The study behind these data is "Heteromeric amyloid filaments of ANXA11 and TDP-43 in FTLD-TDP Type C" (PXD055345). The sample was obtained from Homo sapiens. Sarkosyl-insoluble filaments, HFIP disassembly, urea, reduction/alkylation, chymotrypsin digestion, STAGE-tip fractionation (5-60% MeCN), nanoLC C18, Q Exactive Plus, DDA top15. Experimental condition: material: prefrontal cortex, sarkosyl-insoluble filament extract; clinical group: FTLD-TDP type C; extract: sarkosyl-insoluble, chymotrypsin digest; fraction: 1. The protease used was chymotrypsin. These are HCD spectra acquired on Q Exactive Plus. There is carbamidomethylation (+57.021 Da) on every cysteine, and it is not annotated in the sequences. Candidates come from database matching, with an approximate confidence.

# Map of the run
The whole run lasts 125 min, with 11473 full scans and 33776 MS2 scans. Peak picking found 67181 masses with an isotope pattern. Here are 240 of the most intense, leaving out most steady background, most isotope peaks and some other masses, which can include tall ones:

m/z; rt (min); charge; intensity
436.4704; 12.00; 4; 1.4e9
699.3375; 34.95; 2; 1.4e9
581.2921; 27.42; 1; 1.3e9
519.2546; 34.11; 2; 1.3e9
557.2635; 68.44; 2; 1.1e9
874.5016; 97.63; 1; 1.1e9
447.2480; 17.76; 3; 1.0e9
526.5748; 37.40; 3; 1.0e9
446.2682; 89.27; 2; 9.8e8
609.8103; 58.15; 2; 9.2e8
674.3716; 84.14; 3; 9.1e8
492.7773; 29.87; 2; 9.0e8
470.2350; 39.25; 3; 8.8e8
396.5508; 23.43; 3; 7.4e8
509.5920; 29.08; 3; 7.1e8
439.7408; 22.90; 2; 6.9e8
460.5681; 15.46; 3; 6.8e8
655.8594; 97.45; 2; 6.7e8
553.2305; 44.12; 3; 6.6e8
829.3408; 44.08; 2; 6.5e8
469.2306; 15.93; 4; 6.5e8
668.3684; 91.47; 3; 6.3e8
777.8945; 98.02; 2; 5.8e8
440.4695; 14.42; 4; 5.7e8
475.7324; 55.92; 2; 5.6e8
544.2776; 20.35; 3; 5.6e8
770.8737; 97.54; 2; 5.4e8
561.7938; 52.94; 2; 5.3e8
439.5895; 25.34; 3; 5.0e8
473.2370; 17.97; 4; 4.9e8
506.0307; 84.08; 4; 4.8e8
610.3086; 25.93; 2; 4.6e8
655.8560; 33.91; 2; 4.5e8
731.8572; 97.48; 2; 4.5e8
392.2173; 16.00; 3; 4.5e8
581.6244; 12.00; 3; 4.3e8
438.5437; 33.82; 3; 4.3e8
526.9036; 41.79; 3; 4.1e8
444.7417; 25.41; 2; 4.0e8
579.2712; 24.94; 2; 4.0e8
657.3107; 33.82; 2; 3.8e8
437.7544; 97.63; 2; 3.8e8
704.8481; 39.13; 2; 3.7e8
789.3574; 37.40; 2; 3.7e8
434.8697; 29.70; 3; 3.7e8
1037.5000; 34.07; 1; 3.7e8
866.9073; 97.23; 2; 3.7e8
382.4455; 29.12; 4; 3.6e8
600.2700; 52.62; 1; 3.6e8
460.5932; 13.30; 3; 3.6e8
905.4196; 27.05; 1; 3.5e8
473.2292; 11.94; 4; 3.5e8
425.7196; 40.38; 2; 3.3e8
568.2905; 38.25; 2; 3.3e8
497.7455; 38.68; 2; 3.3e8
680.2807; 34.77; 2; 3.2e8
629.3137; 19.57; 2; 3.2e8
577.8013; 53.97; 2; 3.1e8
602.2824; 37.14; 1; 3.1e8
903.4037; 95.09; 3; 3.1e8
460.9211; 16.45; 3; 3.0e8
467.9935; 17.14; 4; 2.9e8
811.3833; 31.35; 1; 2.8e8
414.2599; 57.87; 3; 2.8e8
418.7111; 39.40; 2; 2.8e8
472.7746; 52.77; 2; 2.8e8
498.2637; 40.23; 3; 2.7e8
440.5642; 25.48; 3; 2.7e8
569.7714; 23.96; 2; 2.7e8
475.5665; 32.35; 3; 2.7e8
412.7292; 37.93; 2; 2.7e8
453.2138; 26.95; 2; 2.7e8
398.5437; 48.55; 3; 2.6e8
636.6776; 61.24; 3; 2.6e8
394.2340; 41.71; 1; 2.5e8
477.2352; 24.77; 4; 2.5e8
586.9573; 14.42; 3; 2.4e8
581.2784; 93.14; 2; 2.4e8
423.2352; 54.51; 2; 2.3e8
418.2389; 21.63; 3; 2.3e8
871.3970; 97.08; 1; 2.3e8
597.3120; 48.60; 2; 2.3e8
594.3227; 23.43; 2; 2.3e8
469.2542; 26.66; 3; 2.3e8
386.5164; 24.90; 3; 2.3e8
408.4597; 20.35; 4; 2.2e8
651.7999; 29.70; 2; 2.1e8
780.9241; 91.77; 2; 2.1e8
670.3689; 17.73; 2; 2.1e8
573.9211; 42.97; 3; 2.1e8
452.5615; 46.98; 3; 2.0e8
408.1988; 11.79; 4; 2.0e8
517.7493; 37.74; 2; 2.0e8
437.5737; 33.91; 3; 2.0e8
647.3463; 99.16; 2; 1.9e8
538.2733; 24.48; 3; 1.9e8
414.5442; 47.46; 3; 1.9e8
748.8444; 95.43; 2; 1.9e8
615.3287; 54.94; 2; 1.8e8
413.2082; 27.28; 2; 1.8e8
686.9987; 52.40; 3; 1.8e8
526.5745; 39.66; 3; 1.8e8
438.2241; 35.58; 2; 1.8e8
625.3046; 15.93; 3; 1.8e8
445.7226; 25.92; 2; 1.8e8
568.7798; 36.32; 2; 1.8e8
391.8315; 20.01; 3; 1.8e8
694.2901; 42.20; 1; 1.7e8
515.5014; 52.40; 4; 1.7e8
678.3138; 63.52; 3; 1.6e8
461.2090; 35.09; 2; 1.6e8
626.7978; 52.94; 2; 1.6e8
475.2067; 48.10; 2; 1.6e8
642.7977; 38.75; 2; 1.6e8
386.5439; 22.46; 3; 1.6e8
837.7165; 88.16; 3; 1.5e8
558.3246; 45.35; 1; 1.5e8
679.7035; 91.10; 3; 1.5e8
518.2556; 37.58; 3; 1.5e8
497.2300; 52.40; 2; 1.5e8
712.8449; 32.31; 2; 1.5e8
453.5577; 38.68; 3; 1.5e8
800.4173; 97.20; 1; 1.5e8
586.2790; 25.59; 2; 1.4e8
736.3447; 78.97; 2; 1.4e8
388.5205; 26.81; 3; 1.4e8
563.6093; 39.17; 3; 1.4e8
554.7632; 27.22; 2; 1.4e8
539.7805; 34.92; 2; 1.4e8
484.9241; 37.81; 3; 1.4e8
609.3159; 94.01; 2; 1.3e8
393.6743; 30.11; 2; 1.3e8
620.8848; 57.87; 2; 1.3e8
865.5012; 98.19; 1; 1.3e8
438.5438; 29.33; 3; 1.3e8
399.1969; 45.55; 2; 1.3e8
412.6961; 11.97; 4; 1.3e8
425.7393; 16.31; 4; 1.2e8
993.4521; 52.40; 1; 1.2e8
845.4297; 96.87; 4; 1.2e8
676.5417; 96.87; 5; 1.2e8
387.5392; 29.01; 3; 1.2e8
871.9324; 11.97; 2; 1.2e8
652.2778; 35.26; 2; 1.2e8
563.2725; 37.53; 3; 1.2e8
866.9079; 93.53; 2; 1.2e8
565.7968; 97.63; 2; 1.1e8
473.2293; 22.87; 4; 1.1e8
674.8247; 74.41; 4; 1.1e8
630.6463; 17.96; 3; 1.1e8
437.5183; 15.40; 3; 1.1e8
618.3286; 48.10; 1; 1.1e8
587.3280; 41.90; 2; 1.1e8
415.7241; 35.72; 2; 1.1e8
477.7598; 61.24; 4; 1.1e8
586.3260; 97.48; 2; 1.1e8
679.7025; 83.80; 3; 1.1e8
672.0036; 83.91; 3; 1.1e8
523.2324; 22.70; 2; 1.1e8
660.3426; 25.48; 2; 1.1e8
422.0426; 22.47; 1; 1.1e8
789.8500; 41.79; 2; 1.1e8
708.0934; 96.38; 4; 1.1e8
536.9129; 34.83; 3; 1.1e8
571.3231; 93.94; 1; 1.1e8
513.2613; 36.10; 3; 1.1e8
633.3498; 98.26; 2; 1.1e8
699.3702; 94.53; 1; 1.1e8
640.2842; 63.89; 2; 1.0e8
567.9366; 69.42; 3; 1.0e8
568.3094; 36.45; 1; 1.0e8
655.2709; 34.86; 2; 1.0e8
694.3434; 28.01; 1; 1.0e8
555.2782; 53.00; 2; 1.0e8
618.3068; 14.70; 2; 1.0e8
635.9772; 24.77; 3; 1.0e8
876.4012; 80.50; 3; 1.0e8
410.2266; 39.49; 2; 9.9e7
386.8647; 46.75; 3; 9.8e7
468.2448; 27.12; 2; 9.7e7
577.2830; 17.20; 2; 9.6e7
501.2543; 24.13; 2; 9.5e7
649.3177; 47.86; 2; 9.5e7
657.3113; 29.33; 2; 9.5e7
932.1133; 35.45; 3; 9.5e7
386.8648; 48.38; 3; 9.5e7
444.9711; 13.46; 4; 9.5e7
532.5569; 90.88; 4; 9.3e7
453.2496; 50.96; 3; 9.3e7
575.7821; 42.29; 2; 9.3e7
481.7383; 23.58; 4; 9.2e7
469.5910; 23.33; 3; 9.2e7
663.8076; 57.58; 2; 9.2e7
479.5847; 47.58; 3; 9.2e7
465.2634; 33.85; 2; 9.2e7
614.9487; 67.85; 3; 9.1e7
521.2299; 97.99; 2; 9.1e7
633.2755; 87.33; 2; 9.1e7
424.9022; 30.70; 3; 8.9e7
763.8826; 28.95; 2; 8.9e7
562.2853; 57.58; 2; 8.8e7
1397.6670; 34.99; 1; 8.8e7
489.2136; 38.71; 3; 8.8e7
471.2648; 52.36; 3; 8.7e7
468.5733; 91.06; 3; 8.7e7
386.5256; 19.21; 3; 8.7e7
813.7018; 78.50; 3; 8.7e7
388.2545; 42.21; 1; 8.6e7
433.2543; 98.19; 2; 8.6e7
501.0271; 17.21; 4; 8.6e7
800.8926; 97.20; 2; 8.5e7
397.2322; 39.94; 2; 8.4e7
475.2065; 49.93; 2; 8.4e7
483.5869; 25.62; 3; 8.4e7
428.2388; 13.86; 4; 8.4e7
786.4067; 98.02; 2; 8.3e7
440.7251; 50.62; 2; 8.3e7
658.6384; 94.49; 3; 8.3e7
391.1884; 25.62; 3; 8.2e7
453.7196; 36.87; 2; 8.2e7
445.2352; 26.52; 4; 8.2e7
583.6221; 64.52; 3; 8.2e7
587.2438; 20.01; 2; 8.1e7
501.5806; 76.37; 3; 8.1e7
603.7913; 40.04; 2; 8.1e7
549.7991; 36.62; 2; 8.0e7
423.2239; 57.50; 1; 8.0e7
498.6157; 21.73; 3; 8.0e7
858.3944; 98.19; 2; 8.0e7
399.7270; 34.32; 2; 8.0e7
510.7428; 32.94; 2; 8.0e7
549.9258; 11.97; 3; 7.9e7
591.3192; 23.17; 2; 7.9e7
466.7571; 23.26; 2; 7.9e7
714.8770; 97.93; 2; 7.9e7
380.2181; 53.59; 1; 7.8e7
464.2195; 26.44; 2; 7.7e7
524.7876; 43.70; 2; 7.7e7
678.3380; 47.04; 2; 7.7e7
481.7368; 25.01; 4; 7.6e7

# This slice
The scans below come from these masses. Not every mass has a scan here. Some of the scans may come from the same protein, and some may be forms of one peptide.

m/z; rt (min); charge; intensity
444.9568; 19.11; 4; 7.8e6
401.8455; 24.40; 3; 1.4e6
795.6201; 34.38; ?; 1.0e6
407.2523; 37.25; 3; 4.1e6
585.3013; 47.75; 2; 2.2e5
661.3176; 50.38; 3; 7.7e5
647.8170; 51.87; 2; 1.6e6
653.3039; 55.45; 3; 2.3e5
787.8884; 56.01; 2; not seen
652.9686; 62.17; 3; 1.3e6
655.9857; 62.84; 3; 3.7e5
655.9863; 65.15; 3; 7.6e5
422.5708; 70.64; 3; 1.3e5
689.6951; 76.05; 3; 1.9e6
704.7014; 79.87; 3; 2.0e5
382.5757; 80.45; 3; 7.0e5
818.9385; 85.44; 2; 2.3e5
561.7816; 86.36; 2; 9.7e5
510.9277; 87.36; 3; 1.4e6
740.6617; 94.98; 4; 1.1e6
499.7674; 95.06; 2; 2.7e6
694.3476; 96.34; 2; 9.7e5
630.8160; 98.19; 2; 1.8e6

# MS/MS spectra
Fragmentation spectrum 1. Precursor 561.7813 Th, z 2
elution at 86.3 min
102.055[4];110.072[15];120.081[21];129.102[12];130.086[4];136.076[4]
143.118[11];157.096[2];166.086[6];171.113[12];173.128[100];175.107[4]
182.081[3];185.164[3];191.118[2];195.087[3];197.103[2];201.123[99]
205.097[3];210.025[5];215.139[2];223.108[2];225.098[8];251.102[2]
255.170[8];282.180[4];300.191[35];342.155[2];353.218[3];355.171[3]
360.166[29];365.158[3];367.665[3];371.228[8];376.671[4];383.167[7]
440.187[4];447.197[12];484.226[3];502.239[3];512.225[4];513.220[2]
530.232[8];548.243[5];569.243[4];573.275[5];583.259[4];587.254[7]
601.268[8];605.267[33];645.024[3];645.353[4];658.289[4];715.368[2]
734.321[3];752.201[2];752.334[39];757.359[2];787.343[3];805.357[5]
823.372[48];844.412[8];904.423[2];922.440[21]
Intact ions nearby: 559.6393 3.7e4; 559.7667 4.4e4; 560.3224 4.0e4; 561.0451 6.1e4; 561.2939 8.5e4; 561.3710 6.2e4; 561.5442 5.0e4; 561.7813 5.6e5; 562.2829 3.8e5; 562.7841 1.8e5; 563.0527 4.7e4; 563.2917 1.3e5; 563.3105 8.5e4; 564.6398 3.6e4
Leading candidate: SLVAFGTSHGF
Probability correct: 0.99
Identified fragments:
166.086 y1
223.108 y2
360.166 y3
447.197 y4
548.243 y5
605.267 y6
752.334 y7
376.671 y7++
823.372 y8
922.440 y9
201.123 b2
300.191 b3
371.228 b4
205.097 y2-H2O
342.155 y3-H2O
530.232 y5-H2O
587.254 y6-H2O
734.321 y7-H2O
367.665 y7-H2O++
805.357 y8-H2O
904.423 y9-H2O
282.180 b3-H2O
353.218 b4-H2O
173.128 a2
143.118 internal-VA-CO
171.113 internal-VA
195.087 internal-HG
197.103 internal-SH-CO
225.098 internal-SH
383.167 internal-GTSH
110.072 imm. H
120.081 imm. F

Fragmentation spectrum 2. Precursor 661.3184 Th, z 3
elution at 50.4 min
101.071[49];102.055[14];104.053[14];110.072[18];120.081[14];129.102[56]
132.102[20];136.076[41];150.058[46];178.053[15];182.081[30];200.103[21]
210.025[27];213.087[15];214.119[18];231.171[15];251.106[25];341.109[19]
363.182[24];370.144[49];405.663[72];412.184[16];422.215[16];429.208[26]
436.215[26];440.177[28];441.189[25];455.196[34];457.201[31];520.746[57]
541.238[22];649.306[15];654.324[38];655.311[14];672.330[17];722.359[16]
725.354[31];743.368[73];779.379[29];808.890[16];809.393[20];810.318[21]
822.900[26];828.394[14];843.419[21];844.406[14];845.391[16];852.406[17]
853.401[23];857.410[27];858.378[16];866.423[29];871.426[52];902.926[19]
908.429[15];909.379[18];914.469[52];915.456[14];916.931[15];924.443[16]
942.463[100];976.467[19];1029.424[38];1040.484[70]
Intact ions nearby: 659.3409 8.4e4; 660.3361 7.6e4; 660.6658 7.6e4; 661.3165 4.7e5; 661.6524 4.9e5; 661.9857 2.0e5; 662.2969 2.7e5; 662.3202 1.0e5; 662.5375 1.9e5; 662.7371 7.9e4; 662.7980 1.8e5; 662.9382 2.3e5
Leading candidate: EASRDLAQAPDM[Oxidation]QGGHAVL
Probability correct: 0.90
Identified fragments:
132.102 y1
231.171 y2
828.394 y8
1040.484 y10
520.746 y10++
672.330 b6
743.368 b7
871.426 b8
436.215 b8++
942.463 b9
541.238 b5-H2O
654.324 b6-H2O
725.354 b7-H2O
363.182 b7-H2O++
924.443 b9-H2O
102.055 a1
914.469 a9
655.311 parent-H2O+++
412.184 internal-QAPD
101.071 imm. Q
104.053 imm. M
110.072 imm. H

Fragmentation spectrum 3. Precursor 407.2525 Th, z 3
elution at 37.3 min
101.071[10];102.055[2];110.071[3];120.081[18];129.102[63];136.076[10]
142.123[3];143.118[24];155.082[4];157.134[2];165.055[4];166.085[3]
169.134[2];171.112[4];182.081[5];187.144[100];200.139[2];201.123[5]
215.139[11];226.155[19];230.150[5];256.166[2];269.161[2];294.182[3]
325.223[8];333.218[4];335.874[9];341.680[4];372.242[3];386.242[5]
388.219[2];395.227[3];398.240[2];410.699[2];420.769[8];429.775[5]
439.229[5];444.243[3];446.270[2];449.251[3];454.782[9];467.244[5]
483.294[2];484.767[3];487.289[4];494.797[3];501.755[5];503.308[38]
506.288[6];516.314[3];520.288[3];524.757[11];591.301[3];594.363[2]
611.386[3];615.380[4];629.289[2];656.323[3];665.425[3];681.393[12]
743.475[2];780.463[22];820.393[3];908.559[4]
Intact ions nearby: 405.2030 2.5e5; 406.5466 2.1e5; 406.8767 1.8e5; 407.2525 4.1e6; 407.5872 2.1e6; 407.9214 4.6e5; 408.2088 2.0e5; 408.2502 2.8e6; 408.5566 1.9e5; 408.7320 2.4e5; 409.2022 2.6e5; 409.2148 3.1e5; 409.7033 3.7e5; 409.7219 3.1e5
Leading candidate: TLPKVSAKTKF
Probability correct: 0.99
Identified fragments:
166.085 y1
294.182 y2
395.227 y3
594.363 y5
681.393 y6
780.463 y7
908.559 y8
454.782 y8++
503.308 y9++
335.874 y9+++
215.139 b2
446.270 y8-NH3++
494.797 y9-NH3++
187.144 a2
200.139 internal-AK
226.155 internal-PK
230.150 internal-KT
325.223 internal-PKV
386.242 internal-KVSA
388.219 internal-SAKT
483.294 internal-PKVSA
611.386 internal-PKVSAK
120.081 imm. F

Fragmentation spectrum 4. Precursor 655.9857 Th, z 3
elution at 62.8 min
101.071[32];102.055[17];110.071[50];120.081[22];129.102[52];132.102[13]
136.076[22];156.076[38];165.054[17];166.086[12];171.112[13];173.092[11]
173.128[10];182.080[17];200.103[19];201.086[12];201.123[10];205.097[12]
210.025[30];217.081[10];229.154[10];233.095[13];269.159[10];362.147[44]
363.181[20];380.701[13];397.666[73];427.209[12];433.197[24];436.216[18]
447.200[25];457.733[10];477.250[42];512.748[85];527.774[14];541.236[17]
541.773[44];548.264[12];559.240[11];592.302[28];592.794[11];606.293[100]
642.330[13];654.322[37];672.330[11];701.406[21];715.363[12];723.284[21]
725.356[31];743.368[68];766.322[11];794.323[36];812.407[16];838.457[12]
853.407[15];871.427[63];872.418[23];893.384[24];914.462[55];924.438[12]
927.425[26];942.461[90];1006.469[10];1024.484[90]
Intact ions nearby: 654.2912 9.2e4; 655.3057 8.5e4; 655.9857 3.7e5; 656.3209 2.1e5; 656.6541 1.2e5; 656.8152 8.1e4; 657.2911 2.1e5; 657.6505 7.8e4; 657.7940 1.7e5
Compared with scan 2, this peptide measures about 16.00 Da lighter. Recurring here: scan 2's b6, b7, b8, b8++, b9 and y1. Moved by the same mass, divided by the ion's charge: that scan's y8 to 812.407, y10 to 1024.484, y10++ to 512.748.
Leading candidate: EASRDLAQAPDMQGGHAVL
Probability correct: 0.99
Identified fragments:
132.102 y1
812.407 y8
927.425 y9
1024.484 y10
512.748 y10++
548.264 y11++
201.086 b2
559.240 b5
672.330 b6
743.368 b7
871.427 b8
436.216 b8++
942.461 b9
1006.469 y10-H2O
541.236 b5-H2O
654.322 b6-H2O
725.356 b7-H2O
363.181 b7-H2O++
853.407 b8-H2O
427.209 b8-H2O++
102.055 a1
173.092 a2
914.462 a9
171.112 internal-AV
200.103 internal-AQ
101.071 imm. Q
110.071 imm. H

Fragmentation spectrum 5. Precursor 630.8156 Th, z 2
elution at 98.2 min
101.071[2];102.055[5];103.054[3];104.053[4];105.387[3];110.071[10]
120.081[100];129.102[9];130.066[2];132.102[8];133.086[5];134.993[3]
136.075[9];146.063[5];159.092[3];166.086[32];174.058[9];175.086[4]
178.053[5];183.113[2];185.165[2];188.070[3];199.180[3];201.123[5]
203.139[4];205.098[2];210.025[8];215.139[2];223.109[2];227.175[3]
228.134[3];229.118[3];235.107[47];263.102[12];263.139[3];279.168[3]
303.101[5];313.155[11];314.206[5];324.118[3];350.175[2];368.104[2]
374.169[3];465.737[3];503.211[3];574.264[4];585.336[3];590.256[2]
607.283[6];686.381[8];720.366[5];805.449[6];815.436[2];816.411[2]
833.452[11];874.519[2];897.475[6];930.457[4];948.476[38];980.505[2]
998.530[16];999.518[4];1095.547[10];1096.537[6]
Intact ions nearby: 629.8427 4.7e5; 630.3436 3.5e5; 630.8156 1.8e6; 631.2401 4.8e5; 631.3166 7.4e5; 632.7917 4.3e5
Leading candidate: DFTSRIIDFF
Probability correct: 0.99
Identified fragments:
166.086 y1
313.155 y2
897.475 y7
998.530 y8
263.102 b2
607.283 b5
720.366 b6
833.452 b7
948.476 b8
1095.547 b9
590.256 b5-NH3
815.436 b7-H2O
465.737 b8-H2O++
235.107 a2
199.180 internal-II-CO
201.123 internal-ID-CO
227.175 internal-II
229.118 internal-ID
120.081 imm. F

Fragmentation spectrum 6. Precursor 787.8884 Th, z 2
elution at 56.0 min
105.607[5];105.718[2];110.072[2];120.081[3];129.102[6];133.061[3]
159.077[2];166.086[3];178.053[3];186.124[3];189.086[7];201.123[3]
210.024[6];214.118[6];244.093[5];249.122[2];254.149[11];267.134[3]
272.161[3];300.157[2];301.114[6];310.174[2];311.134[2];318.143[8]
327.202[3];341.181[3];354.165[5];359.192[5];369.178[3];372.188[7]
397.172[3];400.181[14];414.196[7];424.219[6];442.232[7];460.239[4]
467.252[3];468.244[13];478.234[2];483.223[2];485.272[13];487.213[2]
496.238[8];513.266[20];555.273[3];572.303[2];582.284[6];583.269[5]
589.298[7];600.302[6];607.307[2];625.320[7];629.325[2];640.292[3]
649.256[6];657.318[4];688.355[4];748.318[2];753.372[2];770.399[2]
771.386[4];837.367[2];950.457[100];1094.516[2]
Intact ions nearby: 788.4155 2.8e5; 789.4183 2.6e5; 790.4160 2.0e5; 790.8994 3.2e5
Leading candidate: no confident match

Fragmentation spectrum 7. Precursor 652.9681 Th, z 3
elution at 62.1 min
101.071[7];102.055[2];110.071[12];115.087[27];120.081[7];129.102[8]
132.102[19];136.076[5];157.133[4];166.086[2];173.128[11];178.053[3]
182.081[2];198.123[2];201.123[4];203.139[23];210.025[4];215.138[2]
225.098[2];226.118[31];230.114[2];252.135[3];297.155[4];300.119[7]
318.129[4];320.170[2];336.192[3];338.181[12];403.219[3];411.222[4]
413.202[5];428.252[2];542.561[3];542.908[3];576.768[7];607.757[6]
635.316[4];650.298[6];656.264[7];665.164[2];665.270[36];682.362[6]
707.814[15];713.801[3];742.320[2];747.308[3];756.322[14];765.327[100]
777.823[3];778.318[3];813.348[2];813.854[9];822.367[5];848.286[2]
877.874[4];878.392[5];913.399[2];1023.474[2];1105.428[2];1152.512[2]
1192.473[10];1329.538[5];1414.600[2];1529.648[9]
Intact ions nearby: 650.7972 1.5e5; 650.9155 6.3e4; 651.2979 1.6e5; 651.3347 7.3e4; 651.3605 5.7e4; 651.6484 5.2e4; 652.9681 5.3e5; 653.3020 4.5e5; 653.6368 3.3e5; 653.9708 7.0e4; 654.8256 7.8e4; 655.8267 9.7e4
Leading candidate: TVHSTRPEDEFDDPQAL
Probability correct: 0.99
Identified fragments:
132.102 y1
203.139 y2
428.252 y4
201.123 b2
338.181 b3
682.362 b6
1023.474 b9
576.768 b10++
650.298 b11++
707.814 b12++
1529.648 b13
765.327 b13++
813.854 b14++
877.874 b15++
913.399 b16++
411.222 y4-NH3
320.170 b3-H2O
756.322 b13-H2O++
173.128 a2
198.123 internal-PQ-CO
225.098 internal-HS
226.118 internal-PQ
297.155 internal-PQA
101.071 imm. Q
102.055 imm. E
110.071 imm. H
120.081 imm. F

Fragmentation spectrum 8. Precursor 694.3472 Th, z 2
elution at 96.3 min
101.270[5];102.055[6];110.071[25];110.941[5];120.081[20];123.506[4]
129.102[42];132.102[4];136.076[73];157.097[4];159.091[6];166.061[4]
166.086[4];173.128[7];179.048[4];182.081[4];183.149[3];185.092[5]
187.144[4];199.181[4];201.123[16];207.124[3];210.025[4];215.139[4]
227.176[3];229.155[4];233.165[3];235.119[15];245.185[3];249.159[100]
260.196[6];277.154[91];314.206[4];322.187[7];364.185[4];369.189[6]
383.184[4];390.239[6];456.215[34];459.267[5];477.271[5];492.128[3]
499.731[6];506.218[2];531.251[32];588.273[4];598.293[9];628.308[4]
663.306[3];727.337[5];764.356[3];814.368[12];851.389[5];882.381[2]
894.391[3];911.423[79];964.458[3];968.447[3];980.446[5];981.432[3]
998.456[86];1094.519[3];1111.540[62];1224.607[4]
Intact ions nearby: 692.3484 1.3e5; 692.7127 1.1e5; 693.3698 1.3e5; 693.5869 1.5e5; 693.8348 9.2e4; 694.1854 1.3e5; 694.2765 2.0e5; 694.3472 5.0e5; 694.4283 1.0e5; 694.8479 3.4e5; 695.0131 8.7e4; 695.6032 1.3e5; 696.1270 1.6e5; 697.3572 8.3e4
Leading candidate: YLISPSEFERF
Probability correct: 0.99
Identified fragments:
166.086 y1
322.187 y2
598.293 y4
727.337 y5
814.368 y6
911.423 y7
456.215 y7++
998.456 y8
499.731 y8++
1111.540 y9
277.154 b2
390.239 b3
477.271 b4
894.391 y7-NH3
980.446 y8-H2O
981.432 y8-NH3
1094.519 y9-NH3
249.159 a2
157.097 internal-SP-CO
173.128 internal-IS-CO
185.092 internal-SP
199.181 internal-LI-CO
201.123 internal-IS
227.176 internal-LI
314.206 internal-LIS
102.055 imm. E
120.081 imm. F
136.076 imm. Y

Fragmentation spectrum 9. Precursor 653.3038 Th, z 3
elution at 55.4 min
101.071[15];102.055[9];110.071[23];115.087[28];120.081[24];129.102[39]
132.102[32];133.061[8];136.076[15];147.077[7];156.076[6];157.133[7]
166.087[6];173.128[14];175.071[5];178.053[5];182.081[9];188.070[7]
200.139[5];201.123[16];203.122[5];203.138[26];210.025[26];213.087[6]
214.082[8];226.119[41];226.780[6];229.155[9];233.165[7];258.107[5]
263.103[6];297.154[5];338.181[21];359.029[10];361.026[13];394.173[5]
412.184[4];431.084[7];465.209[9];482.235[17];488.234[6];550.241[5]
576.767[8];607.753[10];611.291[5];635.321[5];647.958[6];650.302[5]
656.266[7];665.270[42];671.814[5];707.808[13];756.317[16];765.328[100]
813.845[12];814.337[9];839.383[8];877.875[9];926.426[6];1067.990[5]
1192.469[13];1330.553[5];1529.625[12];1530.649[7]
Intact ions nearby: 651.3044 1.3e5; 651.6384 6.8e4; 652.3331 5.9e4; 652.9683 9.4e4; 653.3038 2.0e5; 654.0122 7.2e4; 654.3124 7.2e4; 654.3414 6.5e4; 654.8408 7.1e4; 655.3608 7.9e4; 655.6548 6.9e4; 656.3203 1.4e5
Leading candidate: TVHSTRPEDEFDDPQAL picked at isotope +1
Probability correct: 0.99
Identified fragments:
132.102 y1
203.138 y2
201.123 b2
338.181 b3
576.767 b10++
650.302 b11++
707.808 b12++
1529.625 b13
765.328 b13++
813.845 b14++
877.875 b15++
756.317 b13-H2O++
173.128 a2
297.154 internal-PQA
412.184 internal-DPQA
101.071 imm. Q
102.055 imm. E
110.071 imm. H
120.081 imm. F

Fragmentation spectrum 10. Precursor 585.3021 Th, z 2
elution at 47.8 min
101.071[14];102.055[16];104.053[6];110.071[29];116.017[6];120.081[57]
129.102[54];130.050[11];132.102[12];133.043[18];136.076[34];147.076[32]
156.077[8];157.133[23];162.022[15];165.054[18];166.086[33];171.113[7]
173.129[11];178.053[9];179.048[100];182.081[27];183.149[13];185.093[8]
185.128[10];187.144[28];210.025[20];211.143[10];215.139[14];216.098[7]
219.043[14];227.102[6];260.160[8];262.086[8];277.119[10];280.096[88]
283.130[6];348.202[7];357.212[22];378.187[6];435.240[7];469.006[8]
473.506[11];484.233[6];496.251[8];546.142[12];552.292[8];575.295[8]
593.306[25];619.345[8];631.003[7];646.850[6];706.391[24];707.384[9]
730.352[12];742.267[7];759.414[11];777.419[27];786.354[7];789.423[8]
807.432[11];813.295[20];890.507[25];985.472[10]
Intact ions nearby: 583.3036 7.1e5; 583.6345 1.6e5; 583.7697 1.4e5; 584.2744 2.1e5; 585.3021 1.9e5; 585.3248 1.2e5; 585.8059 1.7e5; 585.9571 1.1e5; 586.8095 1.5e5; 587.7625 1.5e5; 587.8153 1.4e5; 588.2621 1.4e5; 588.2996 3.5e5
Leading candidate: LAPLHSSAITC
Probability correct: 0.99
Identified fragments:
179.048 y1
280.096 y2
985.472 y9
185.128 b2
619.345 b6
706.391 b7
777.419 b8
890.507 b9
262.086 y2-H2O
484.233 y9-H2O++
759.414 b8-H2O
157.133 a2
348.202 internal-PLH
593.306 internal-PLHSSA
110.071 imm. H
133.043 imm. C(cam)

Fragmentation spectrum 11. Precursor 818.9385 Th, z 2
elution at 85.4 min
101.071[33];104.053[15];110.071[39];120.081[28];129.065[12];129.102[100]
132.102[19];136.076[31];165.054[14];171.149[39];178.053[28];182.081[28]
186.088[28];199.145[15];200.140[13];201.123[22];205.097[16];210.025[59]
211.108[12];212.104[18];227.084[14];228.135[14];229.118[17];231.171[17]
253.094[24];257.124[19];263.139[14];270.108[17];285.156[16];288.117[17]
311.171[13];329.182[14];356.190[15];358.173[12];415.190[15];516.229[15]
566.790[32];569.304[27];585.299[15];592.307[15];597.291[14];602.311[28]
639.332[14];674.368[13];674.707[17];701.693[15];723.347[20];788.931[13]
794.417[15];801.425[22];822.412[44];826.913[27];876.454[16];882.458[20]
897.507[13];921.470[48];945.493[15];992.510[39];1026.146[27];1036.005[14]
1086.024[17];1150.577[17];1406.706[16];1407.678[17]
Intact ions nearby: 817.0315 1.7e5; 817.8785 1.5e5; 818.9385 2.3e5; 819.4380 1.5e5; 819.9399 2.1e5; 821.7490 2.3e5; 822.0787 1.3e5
Leading candidate: KYTAQMVVAGTAGQVL
Probability correct: 0.99
Identified fragments:
132.102 y1
231.171 y2
592.307 b5
723.347 b6
822.412 b7
921.470 b8
992.510 b9
1150.577 b11
1406.706 b14
897.507 y10-NH3
566.790 b11-H2O++
602.311 b12-H2O++
794.417 a7
228.135 internal-VAG
257.124 internal-AGQ
285.156 internal-GQV
329.182 internal-VAGT
356.190 internal-AGQV
358.173 internal-TAGQ
101.071 imm. Q
104.053 imm. M
136.076 imm. Y

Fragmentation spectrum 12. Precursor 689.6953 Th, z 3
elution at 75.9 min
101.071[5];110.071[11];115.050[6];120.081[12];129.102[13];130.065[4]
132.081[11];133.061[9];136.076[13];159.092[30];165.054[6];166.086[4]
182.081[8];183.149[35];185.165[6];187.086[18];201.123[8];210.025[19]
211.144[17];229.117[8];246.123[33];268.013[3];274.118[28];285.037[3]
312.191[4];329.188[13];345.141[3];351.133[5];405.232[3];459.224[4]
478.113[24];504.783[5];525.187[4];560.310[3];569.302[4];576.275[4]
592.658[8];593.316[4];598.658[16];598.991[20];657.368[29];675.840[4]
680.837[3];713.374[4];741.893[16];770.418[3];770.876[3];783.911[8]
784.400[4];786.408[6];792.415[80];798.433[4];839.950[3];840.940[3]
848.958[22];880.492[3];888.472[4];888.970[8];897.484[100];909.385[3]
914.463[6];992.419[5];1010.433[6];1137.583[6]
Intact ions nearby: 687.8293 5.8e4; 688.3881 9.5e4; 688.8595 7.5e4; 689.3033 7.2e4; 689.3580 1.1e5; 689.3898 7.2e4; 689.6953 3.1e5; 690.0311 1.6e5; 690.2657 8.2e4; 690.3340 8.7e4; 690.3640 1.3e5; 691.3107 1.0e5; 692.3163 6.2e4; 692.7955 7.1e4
Leading candidate: SWPITGGRNLAQEPSQRGL
Probability correct: 0.99
Identified fragments:
560.310 y5
657.368 y6
329.188 y6++
786.408 y7
914.463 y8
713.374 y13++
741.893 y14++
792.415 y15++
848.958 y16++
897.484 y17++
598.658 y17+++
274.118 b2
783.911 y15-NH3++
839.950 y16-H2O++
888.472 y17-H2O++
888.970 y17-NH3++
246.123 a2
115.050 internal-GG
183.149 internal-PI-CO
211.144 internal-PI
312.191 internal-PIT
101.071 imm. Q
159.092 imm. W
598.991 y17+++ 13C

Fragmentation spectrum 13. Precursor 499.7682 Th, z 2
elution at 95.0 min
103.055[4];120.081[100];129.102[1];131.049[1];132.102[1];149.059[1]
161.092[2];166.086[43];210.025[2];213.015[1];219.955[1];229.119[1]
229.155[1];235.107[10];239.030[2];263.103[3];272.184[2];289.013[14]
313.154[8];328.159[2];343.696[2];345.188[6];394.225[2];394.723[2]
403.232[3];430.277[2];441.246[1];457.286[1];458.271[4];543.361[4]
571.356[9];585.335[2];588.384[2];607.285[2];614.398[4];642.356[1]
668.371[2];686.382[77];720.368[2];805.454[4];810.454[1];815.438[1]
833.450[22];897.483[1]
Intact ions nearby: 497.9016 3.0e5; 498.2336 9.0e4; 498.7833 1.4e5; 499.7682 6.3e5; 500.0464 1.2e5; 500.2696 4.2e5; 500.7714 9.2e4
Against scan 5, the neutral mass is about 262.09 Da lighter. The peaks in common include scan 5's y1, y2 and y7. Moved by the same mass: that scan's b5 to 345.188 (b3 here), b6 to 458.271 (b4 here), b7 to 571.356 (b5 here), b8 to 686.382 (b6 here), b9 to 833.450 (b7 here).
Leading candidate: TSRIIDFF
Probability correct: 0.99
Identified fragments:
166.086 y1
313.154 y2
810.454 y6
897.483 y7
345.188 b3
458.271 b4
571.356 b5
686.382 b6
343.696 b6++
833.450 b7
328.159 b3-NH3
441.246 b4-NH3
668.371 b6-H2O
815.438 b7-H2O
161.092 a2
430.277 a4
543.361 a5
805.454 a7
229.119 internal-ID
235.107 internal-DF-CO
263.103 internal-DF
120.081 imm. F

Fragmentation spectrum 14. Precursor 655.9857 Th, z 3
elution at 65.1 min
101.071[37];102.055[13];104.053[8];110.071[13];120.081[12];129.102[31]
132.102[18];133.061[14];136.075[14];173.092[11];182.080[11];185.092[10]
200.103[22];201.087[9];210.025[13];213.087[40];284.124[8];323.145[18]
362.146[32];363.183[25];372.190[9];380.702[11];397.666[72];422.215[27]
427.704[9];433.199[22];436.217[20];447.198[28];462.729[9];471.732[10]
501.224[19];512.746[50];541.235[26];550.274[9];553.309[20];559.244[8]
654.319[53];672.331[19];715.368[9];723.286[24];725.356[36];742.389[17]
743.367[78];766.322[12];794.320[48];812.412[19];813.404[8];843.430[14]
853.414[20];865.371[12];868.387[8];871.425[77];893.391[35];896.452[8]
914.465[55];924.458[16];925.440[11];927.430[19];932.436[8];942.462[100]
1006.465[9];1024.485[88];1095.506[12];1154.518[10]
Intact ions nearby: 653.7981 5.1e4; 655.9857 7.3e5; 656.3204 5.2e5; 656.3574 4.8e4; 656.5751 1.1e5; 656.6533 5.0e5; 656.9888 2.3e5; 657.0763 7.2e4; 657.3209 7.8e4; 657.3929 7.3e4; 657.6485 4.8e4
Same precursor as scan 4, but 2 min later. Shared peaks include scan 4's b8, b8++, b9, y1, y8, y9, y10 and y10++.
Leading candidate: EASRDLAQAPDMQGGHAVL
Probability correct: 0.99
Identified fragments:
132.102 y1
553.309 y6
812.412 y8
927.430 y9
1024.485 y10
512.746 y10++
1095.506 y11
201.087 b2
559.244 b5
672.331 b6
743.367 b7
372.190 b7++
871.425 b8
436.217 b8++
942.462 b9
471.732 b9++
868.387 b17++
1006.465 y10-H2O
541.235 b5-H2O
654.319 b6-H2O
725.356 b7-H2O
363.183 b7-H2O++
853.414 b8-H2O
427.704 b8-NH3++
924.458 b9-H2O
925.440 b9-NH3
462.729 b9-H2O++
102.055 a1
173.092 a2
715.368 a7
843.430 a8
914.465 a9
185.092 internal-PD-CO
200.103 internal-AQ
213.087 internal-PD
284.124 internal-APD
323.145 internal-GGHA
101.071 imm. Q
104.053 imm. M
110.071 imm. H

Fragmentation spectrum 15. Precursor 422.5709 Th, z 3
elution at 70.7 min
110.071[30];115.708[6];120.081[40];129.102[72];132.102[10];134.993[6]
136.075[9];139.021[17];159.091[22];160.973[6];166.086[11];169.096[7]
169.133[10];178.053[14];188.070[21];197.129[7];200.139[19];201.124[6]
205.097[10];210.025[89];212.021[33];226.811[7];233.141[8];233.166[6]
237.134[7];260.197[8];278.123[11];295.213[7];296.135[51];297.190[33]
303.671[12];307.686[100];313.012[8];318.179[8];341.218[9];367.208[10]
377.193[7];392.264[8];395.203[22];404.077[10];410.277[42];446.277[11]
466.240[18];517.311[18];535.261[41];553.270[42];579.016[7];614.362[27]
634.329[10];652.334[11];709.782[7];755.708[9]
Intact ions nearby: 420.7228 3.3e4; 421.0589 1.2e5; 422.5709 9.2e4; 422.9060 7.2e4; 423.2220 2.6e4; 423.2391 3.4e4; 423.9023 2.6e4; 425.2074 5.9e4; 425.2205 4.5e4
Leading candidate: SAHVASVPAKLW
Probability correct: 0.99
Identified fragments:
205.097 y1
318.179 y2
446.277 y3
517.311 y4
614.362 y5
307.686 y5++
296.135 b3
395.203 b4
466.240 b5
553.270 b6
652.334 b7
278.123 b3-H2O
377.193 b4-H2O
535.261 b6-H2O
634.329 b7-H2O
367.208 a4
169.096 internal-PA
169.133 internal-VP-CO
197.129 internal-VP
200.139 internal-AK
237.134 internal-HV
297.190 internal-PAK
410.277 internal-PAKL
110.071 imm. H
159.091 imm. W

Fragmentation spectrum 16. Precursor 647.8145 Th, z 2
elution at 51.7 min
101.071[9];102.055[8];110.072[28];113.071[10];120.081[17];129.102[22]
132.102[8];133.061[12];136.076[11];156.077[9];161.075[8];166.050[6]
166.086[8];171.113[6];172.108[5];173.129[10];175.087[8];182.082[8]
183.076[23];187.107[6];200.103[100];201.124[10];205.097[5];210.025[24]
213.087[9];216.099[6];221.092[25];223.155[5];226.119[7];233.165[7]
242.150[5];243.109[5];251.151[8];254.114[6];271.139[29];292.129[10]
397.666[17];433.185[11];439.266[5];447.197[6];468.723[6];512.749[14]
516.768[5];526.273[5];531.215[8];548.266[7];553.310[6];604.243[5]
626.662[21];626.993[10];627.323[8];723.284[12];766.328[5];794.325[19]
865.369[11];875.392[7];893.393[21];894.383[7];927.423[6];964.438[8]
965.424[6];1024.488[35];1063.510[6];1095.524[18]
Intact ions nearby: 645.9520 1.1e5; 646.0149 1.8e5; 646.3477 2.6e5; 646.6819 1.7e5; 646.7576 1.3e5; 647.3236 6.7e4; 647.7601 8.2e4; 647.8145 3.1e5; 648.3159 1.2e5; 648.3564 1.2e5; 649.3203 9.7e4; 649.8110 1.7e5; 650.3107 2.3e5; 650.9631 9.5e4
Against scan 4, this peptide measures about 671.32 Da lighter. Shared peaks include scan 4's y1, y10, y10++ and y11++. Moved by the same mass: scan 4's b8 to 200.103 (b2 here), b9 to 271.139 (b3 here).
Leading candidate: AQAPDMQGGHAVL
Probability correct: 0.99
Identified fragments:
132.102 y1
439.266 y4
553.310 y6
1024.488 y10
512.749 y10++
1095.524 y11
548.266 y11++
200.103 b2
271.139 b3
183.076 b2-NH3
254.114 b3-NH3
172.108 a2
243.109 internal-QGG
101.071 imm. Q
110.072 imm. H

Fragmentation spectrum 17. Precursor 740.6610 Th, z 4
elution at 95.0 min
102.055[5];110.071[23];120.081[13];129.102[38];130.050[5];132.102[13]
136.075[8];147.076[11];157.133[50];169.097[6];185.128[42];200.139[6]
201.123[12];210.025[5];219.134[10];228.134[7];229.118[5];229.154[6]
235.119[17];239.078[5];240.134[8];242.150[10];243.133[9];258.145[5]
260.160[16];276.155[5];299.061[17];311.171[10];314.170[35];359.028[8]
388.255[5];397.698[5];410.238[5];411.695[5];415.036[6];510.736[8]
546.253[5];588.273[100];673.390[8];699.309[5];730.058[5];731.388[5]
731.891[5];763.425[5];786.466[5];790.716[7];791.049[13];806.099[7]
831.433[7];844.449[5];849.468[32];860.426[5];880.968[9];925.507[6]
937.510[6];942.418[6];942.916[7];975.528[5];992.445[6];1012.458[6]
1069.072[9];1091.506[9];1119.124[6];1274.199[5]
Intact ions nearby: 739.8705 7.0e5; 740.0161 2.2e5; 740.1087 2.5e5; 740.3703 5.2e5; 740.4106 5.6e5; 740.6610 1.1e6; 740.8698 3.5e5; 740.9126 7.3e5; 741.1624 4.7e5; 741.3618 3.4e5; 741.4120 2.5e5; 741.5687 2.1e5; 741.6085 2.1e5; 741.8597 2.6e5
Leading candidate: ALEVPAAAVGGEKRPEQAVEAVLGKEVQL picked at isotope +1
Probability correct: 0.90
Identified fragments:
132.102 y1
260.160 y2
673.390 y6
786.466 y7
849.468 y25+++
925.507 y27+++
185.128 b2
314.170 b3
937.510 b19++
242.150 y2-H2O
243.133 y2-NH3
157.133 a2
228.134 internal-AVG
240.134 internal-PAA
311.171 internal-PAAA
410.238 internal-PAAAV
102.055 imm. E

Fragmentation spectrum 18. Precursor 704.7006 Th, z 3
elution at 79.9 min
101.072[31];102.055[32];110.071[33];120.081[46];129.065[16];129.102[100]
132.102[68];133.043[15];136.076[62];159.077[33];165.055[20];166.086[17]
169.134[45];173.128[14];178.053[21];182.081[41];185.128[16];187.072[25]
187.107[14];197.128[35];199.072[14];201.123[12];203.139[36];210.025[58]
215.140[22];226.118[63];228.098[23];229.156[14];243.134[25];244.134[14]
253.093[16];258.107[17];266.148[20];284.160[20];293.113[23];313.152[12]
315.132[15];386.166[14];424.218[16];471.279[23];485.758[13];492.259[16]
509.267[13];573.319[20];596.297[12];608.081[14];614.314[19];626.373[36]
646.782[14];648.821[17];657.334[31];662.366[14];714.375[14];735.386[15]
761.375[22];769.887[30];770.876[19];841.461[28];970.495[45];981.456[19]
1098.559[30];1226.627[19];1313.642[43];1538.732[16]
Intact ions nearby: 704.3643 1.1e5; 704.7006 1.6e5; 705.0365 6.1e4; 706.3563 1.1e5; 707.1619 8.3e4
Leading candidate: WARIVSAGEQQSPQPVSSAL picked at isotope +1
Probability correct: 0.90
Identified fragments:
132.102 y1
203.139 y2
573.319 y6
626.373 b5
841.461 b8
970.495 b9
485.758 b9++
1098.559 b10
1226.627 b11
1313.642 b12
657.334 b12++
769.887 b14++
185.128 y2-H2O
648.821 b12-NH3++
761.375 b14-NH3++
258.107 internal-AGE
266.148 internal-PVS-H2O
284.160 internal-PVS
386.166 internal-EQQ
509.267 internal-PQPVS
596.297 internal-PQPVSS
101.072 imm. Q
102.055 imm. E

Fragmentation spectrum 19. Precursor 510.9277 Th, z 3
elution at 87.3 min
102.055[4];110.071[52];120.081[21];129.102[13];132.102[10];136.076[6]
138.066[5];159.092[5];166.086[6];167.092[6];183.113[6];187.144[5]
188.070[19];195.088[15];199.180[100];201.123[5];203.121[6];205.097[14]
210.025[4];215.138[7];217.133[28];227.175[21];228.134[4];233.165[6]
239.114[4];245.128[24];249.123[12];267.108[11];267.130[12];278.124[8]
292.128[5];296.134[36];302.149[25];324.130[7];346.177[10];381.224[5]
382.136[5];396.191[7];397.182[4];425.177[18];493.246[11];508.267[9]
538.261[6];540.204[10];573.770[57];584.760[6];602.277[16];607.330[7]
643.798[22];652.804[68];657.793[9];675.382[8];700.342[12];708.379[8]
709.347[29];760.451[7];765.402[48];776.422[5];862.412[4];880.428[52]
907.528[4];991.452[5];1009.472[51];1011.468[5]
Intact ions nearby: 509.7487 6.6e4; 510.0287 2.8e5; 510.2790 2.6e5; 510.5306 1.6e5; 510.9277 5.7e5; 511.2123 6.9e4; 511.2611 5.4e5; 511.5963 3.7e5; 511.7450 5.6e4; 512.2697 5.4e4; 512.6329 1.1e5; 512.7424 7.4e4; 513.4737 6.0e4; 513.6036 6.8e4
Leading candidate: LLTGHEDGTVRFW
Probability correct: 0.99
Identified fragments:
205.097 y1
508.267 y3
607.330 y4
708.379 y5
765.402 y6
880.428 y7
1009.472 y8
573.770 y9++
602.277 y10++
652.804 y11++
709.347 y12++
227.175 b2
346.177 y5-NH3++
862.412 y7-H2O
991.452 y8-H2O
643.798 y11-H2O++
700.342 y12-H2O++
199.180 a2
167.092 internal-GH-CO
183.113 internal-TV-H2O
187.144 internal-LT-CO
195.088 internal-GH
201.123 internal-TV
215.138 internal-LT
239.114 internal-HE-CO
267.108 internal-HE
278.124 internal-TGH-H2O
296.134 internal-TGH
324.130 internal-GHE
382.136 internal-HED
425.177 internal-TGHE
102.055 imm. E
110.071 imm. H
120.081 imm. F
159.092 imm. W

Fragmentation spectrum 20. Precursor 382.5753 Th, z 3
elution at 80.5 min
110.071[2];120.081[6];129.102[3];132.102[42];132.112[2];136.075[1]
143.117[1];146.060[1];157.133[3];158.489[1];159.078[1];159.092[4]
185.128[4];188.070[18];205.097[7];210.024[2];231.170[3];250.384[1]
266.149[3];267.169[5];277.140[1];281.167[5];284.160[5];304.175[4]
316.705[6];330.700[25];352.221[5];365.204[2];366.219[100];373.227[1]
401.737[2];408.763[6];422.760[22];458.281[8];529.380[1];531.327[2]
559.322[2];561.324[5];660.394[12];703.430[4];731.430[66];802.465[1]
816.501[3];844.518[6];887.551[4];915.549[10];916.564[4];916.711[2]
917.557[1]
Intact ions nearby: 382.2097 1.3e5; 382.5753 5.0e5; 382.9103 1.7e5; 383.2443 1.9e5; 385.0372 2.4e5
Leading candidate: HRAPVVAIAVL
Probability correct: 0.99
Identified fragments:
132.102 y1
231.170 y2
365.204 b3
561.324 b5
281.167 b5++
660.394 b6
330.700 b6++
731.430 b7
366.219 b7++
844.518 b8
422.760 b8++
915.549 b9
458.281 b9++
277.140 b2-NH3
887.551 a9
157.133 internal-AI-CO
185.128 internal-AI
110.071 imm. H

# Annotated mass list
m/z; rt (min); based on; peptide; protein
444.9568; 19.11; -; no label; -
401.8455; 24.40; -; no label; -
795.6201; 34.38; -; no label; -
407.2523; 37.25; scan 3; TLPKVSAKTKF; LLGL1
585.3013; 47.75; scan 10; LAPLHSSAITC; LLGL1
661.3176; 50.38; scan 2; EASRDLAQAPDM[Oxidation]QGGHAVL; LLGL1
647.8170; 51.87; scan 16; AQAPDMQGGHAVL; LLGL1
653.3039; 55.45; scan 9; TVHSTRPEDEFDDPQAL picked at isotope +1; LLGL1
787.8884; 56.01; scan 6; no label; -
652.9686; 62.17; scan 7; TVHSTRPEDEFDDPQAL; LLGL1
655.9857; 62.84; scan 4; EASRDLAQAPDMQGGHAVL; LLGL1
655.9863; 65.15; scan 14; EASRDLAQAPDMQGGHAVL; LLGL1
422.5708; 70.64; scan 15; SAHVASVPAKLW; LLGL1
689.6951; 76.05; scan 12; SWPITGGRNLAQEPSQRGL; LLGL1
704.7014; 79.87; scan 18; WARIVSAGEQQSPQPVSSAL picked at isotope +1; LLGL1
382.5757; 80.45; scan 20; HRAPVVAIAVL; LLGL1
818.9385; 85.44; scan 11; KYTAQMVVAGTAGQVL; LLGL1
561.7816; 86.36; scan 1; SLVAFGTSHGF; LLGL1
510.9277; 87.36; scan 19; LLTGHEDGTVRFW; LLGL1 (or a close relative)
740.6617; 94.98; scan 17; ALEVPAAAVGGEKRPEQAVEAVLGKEVQL picked at isotope +1; LLGL1
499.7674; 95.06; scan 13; TSRIIDFF; LLGL1
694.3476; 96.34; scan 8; YLISPSEFERF; LLGL1 (or a close relative)
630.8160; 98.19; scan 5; DFTSRIIDFF; LLGL1

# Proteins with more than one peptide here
- Scans 1, 2, 3, 4, 5, 7, 8, 9, 10, 11, 12, 13, 14, 15, 16, 17, 18, 19 and 20: 16 peptides of Lethal(2) giant larvae protein homolog 1 (LLGL1, Q15334). These scans cover residues 335-361, 387-460, 524-539, 611-621, 756-784, 786-796, 808-826, 837-847 and 925-935 of its 1064 residues. 2 of the peptides could also come from a close relative.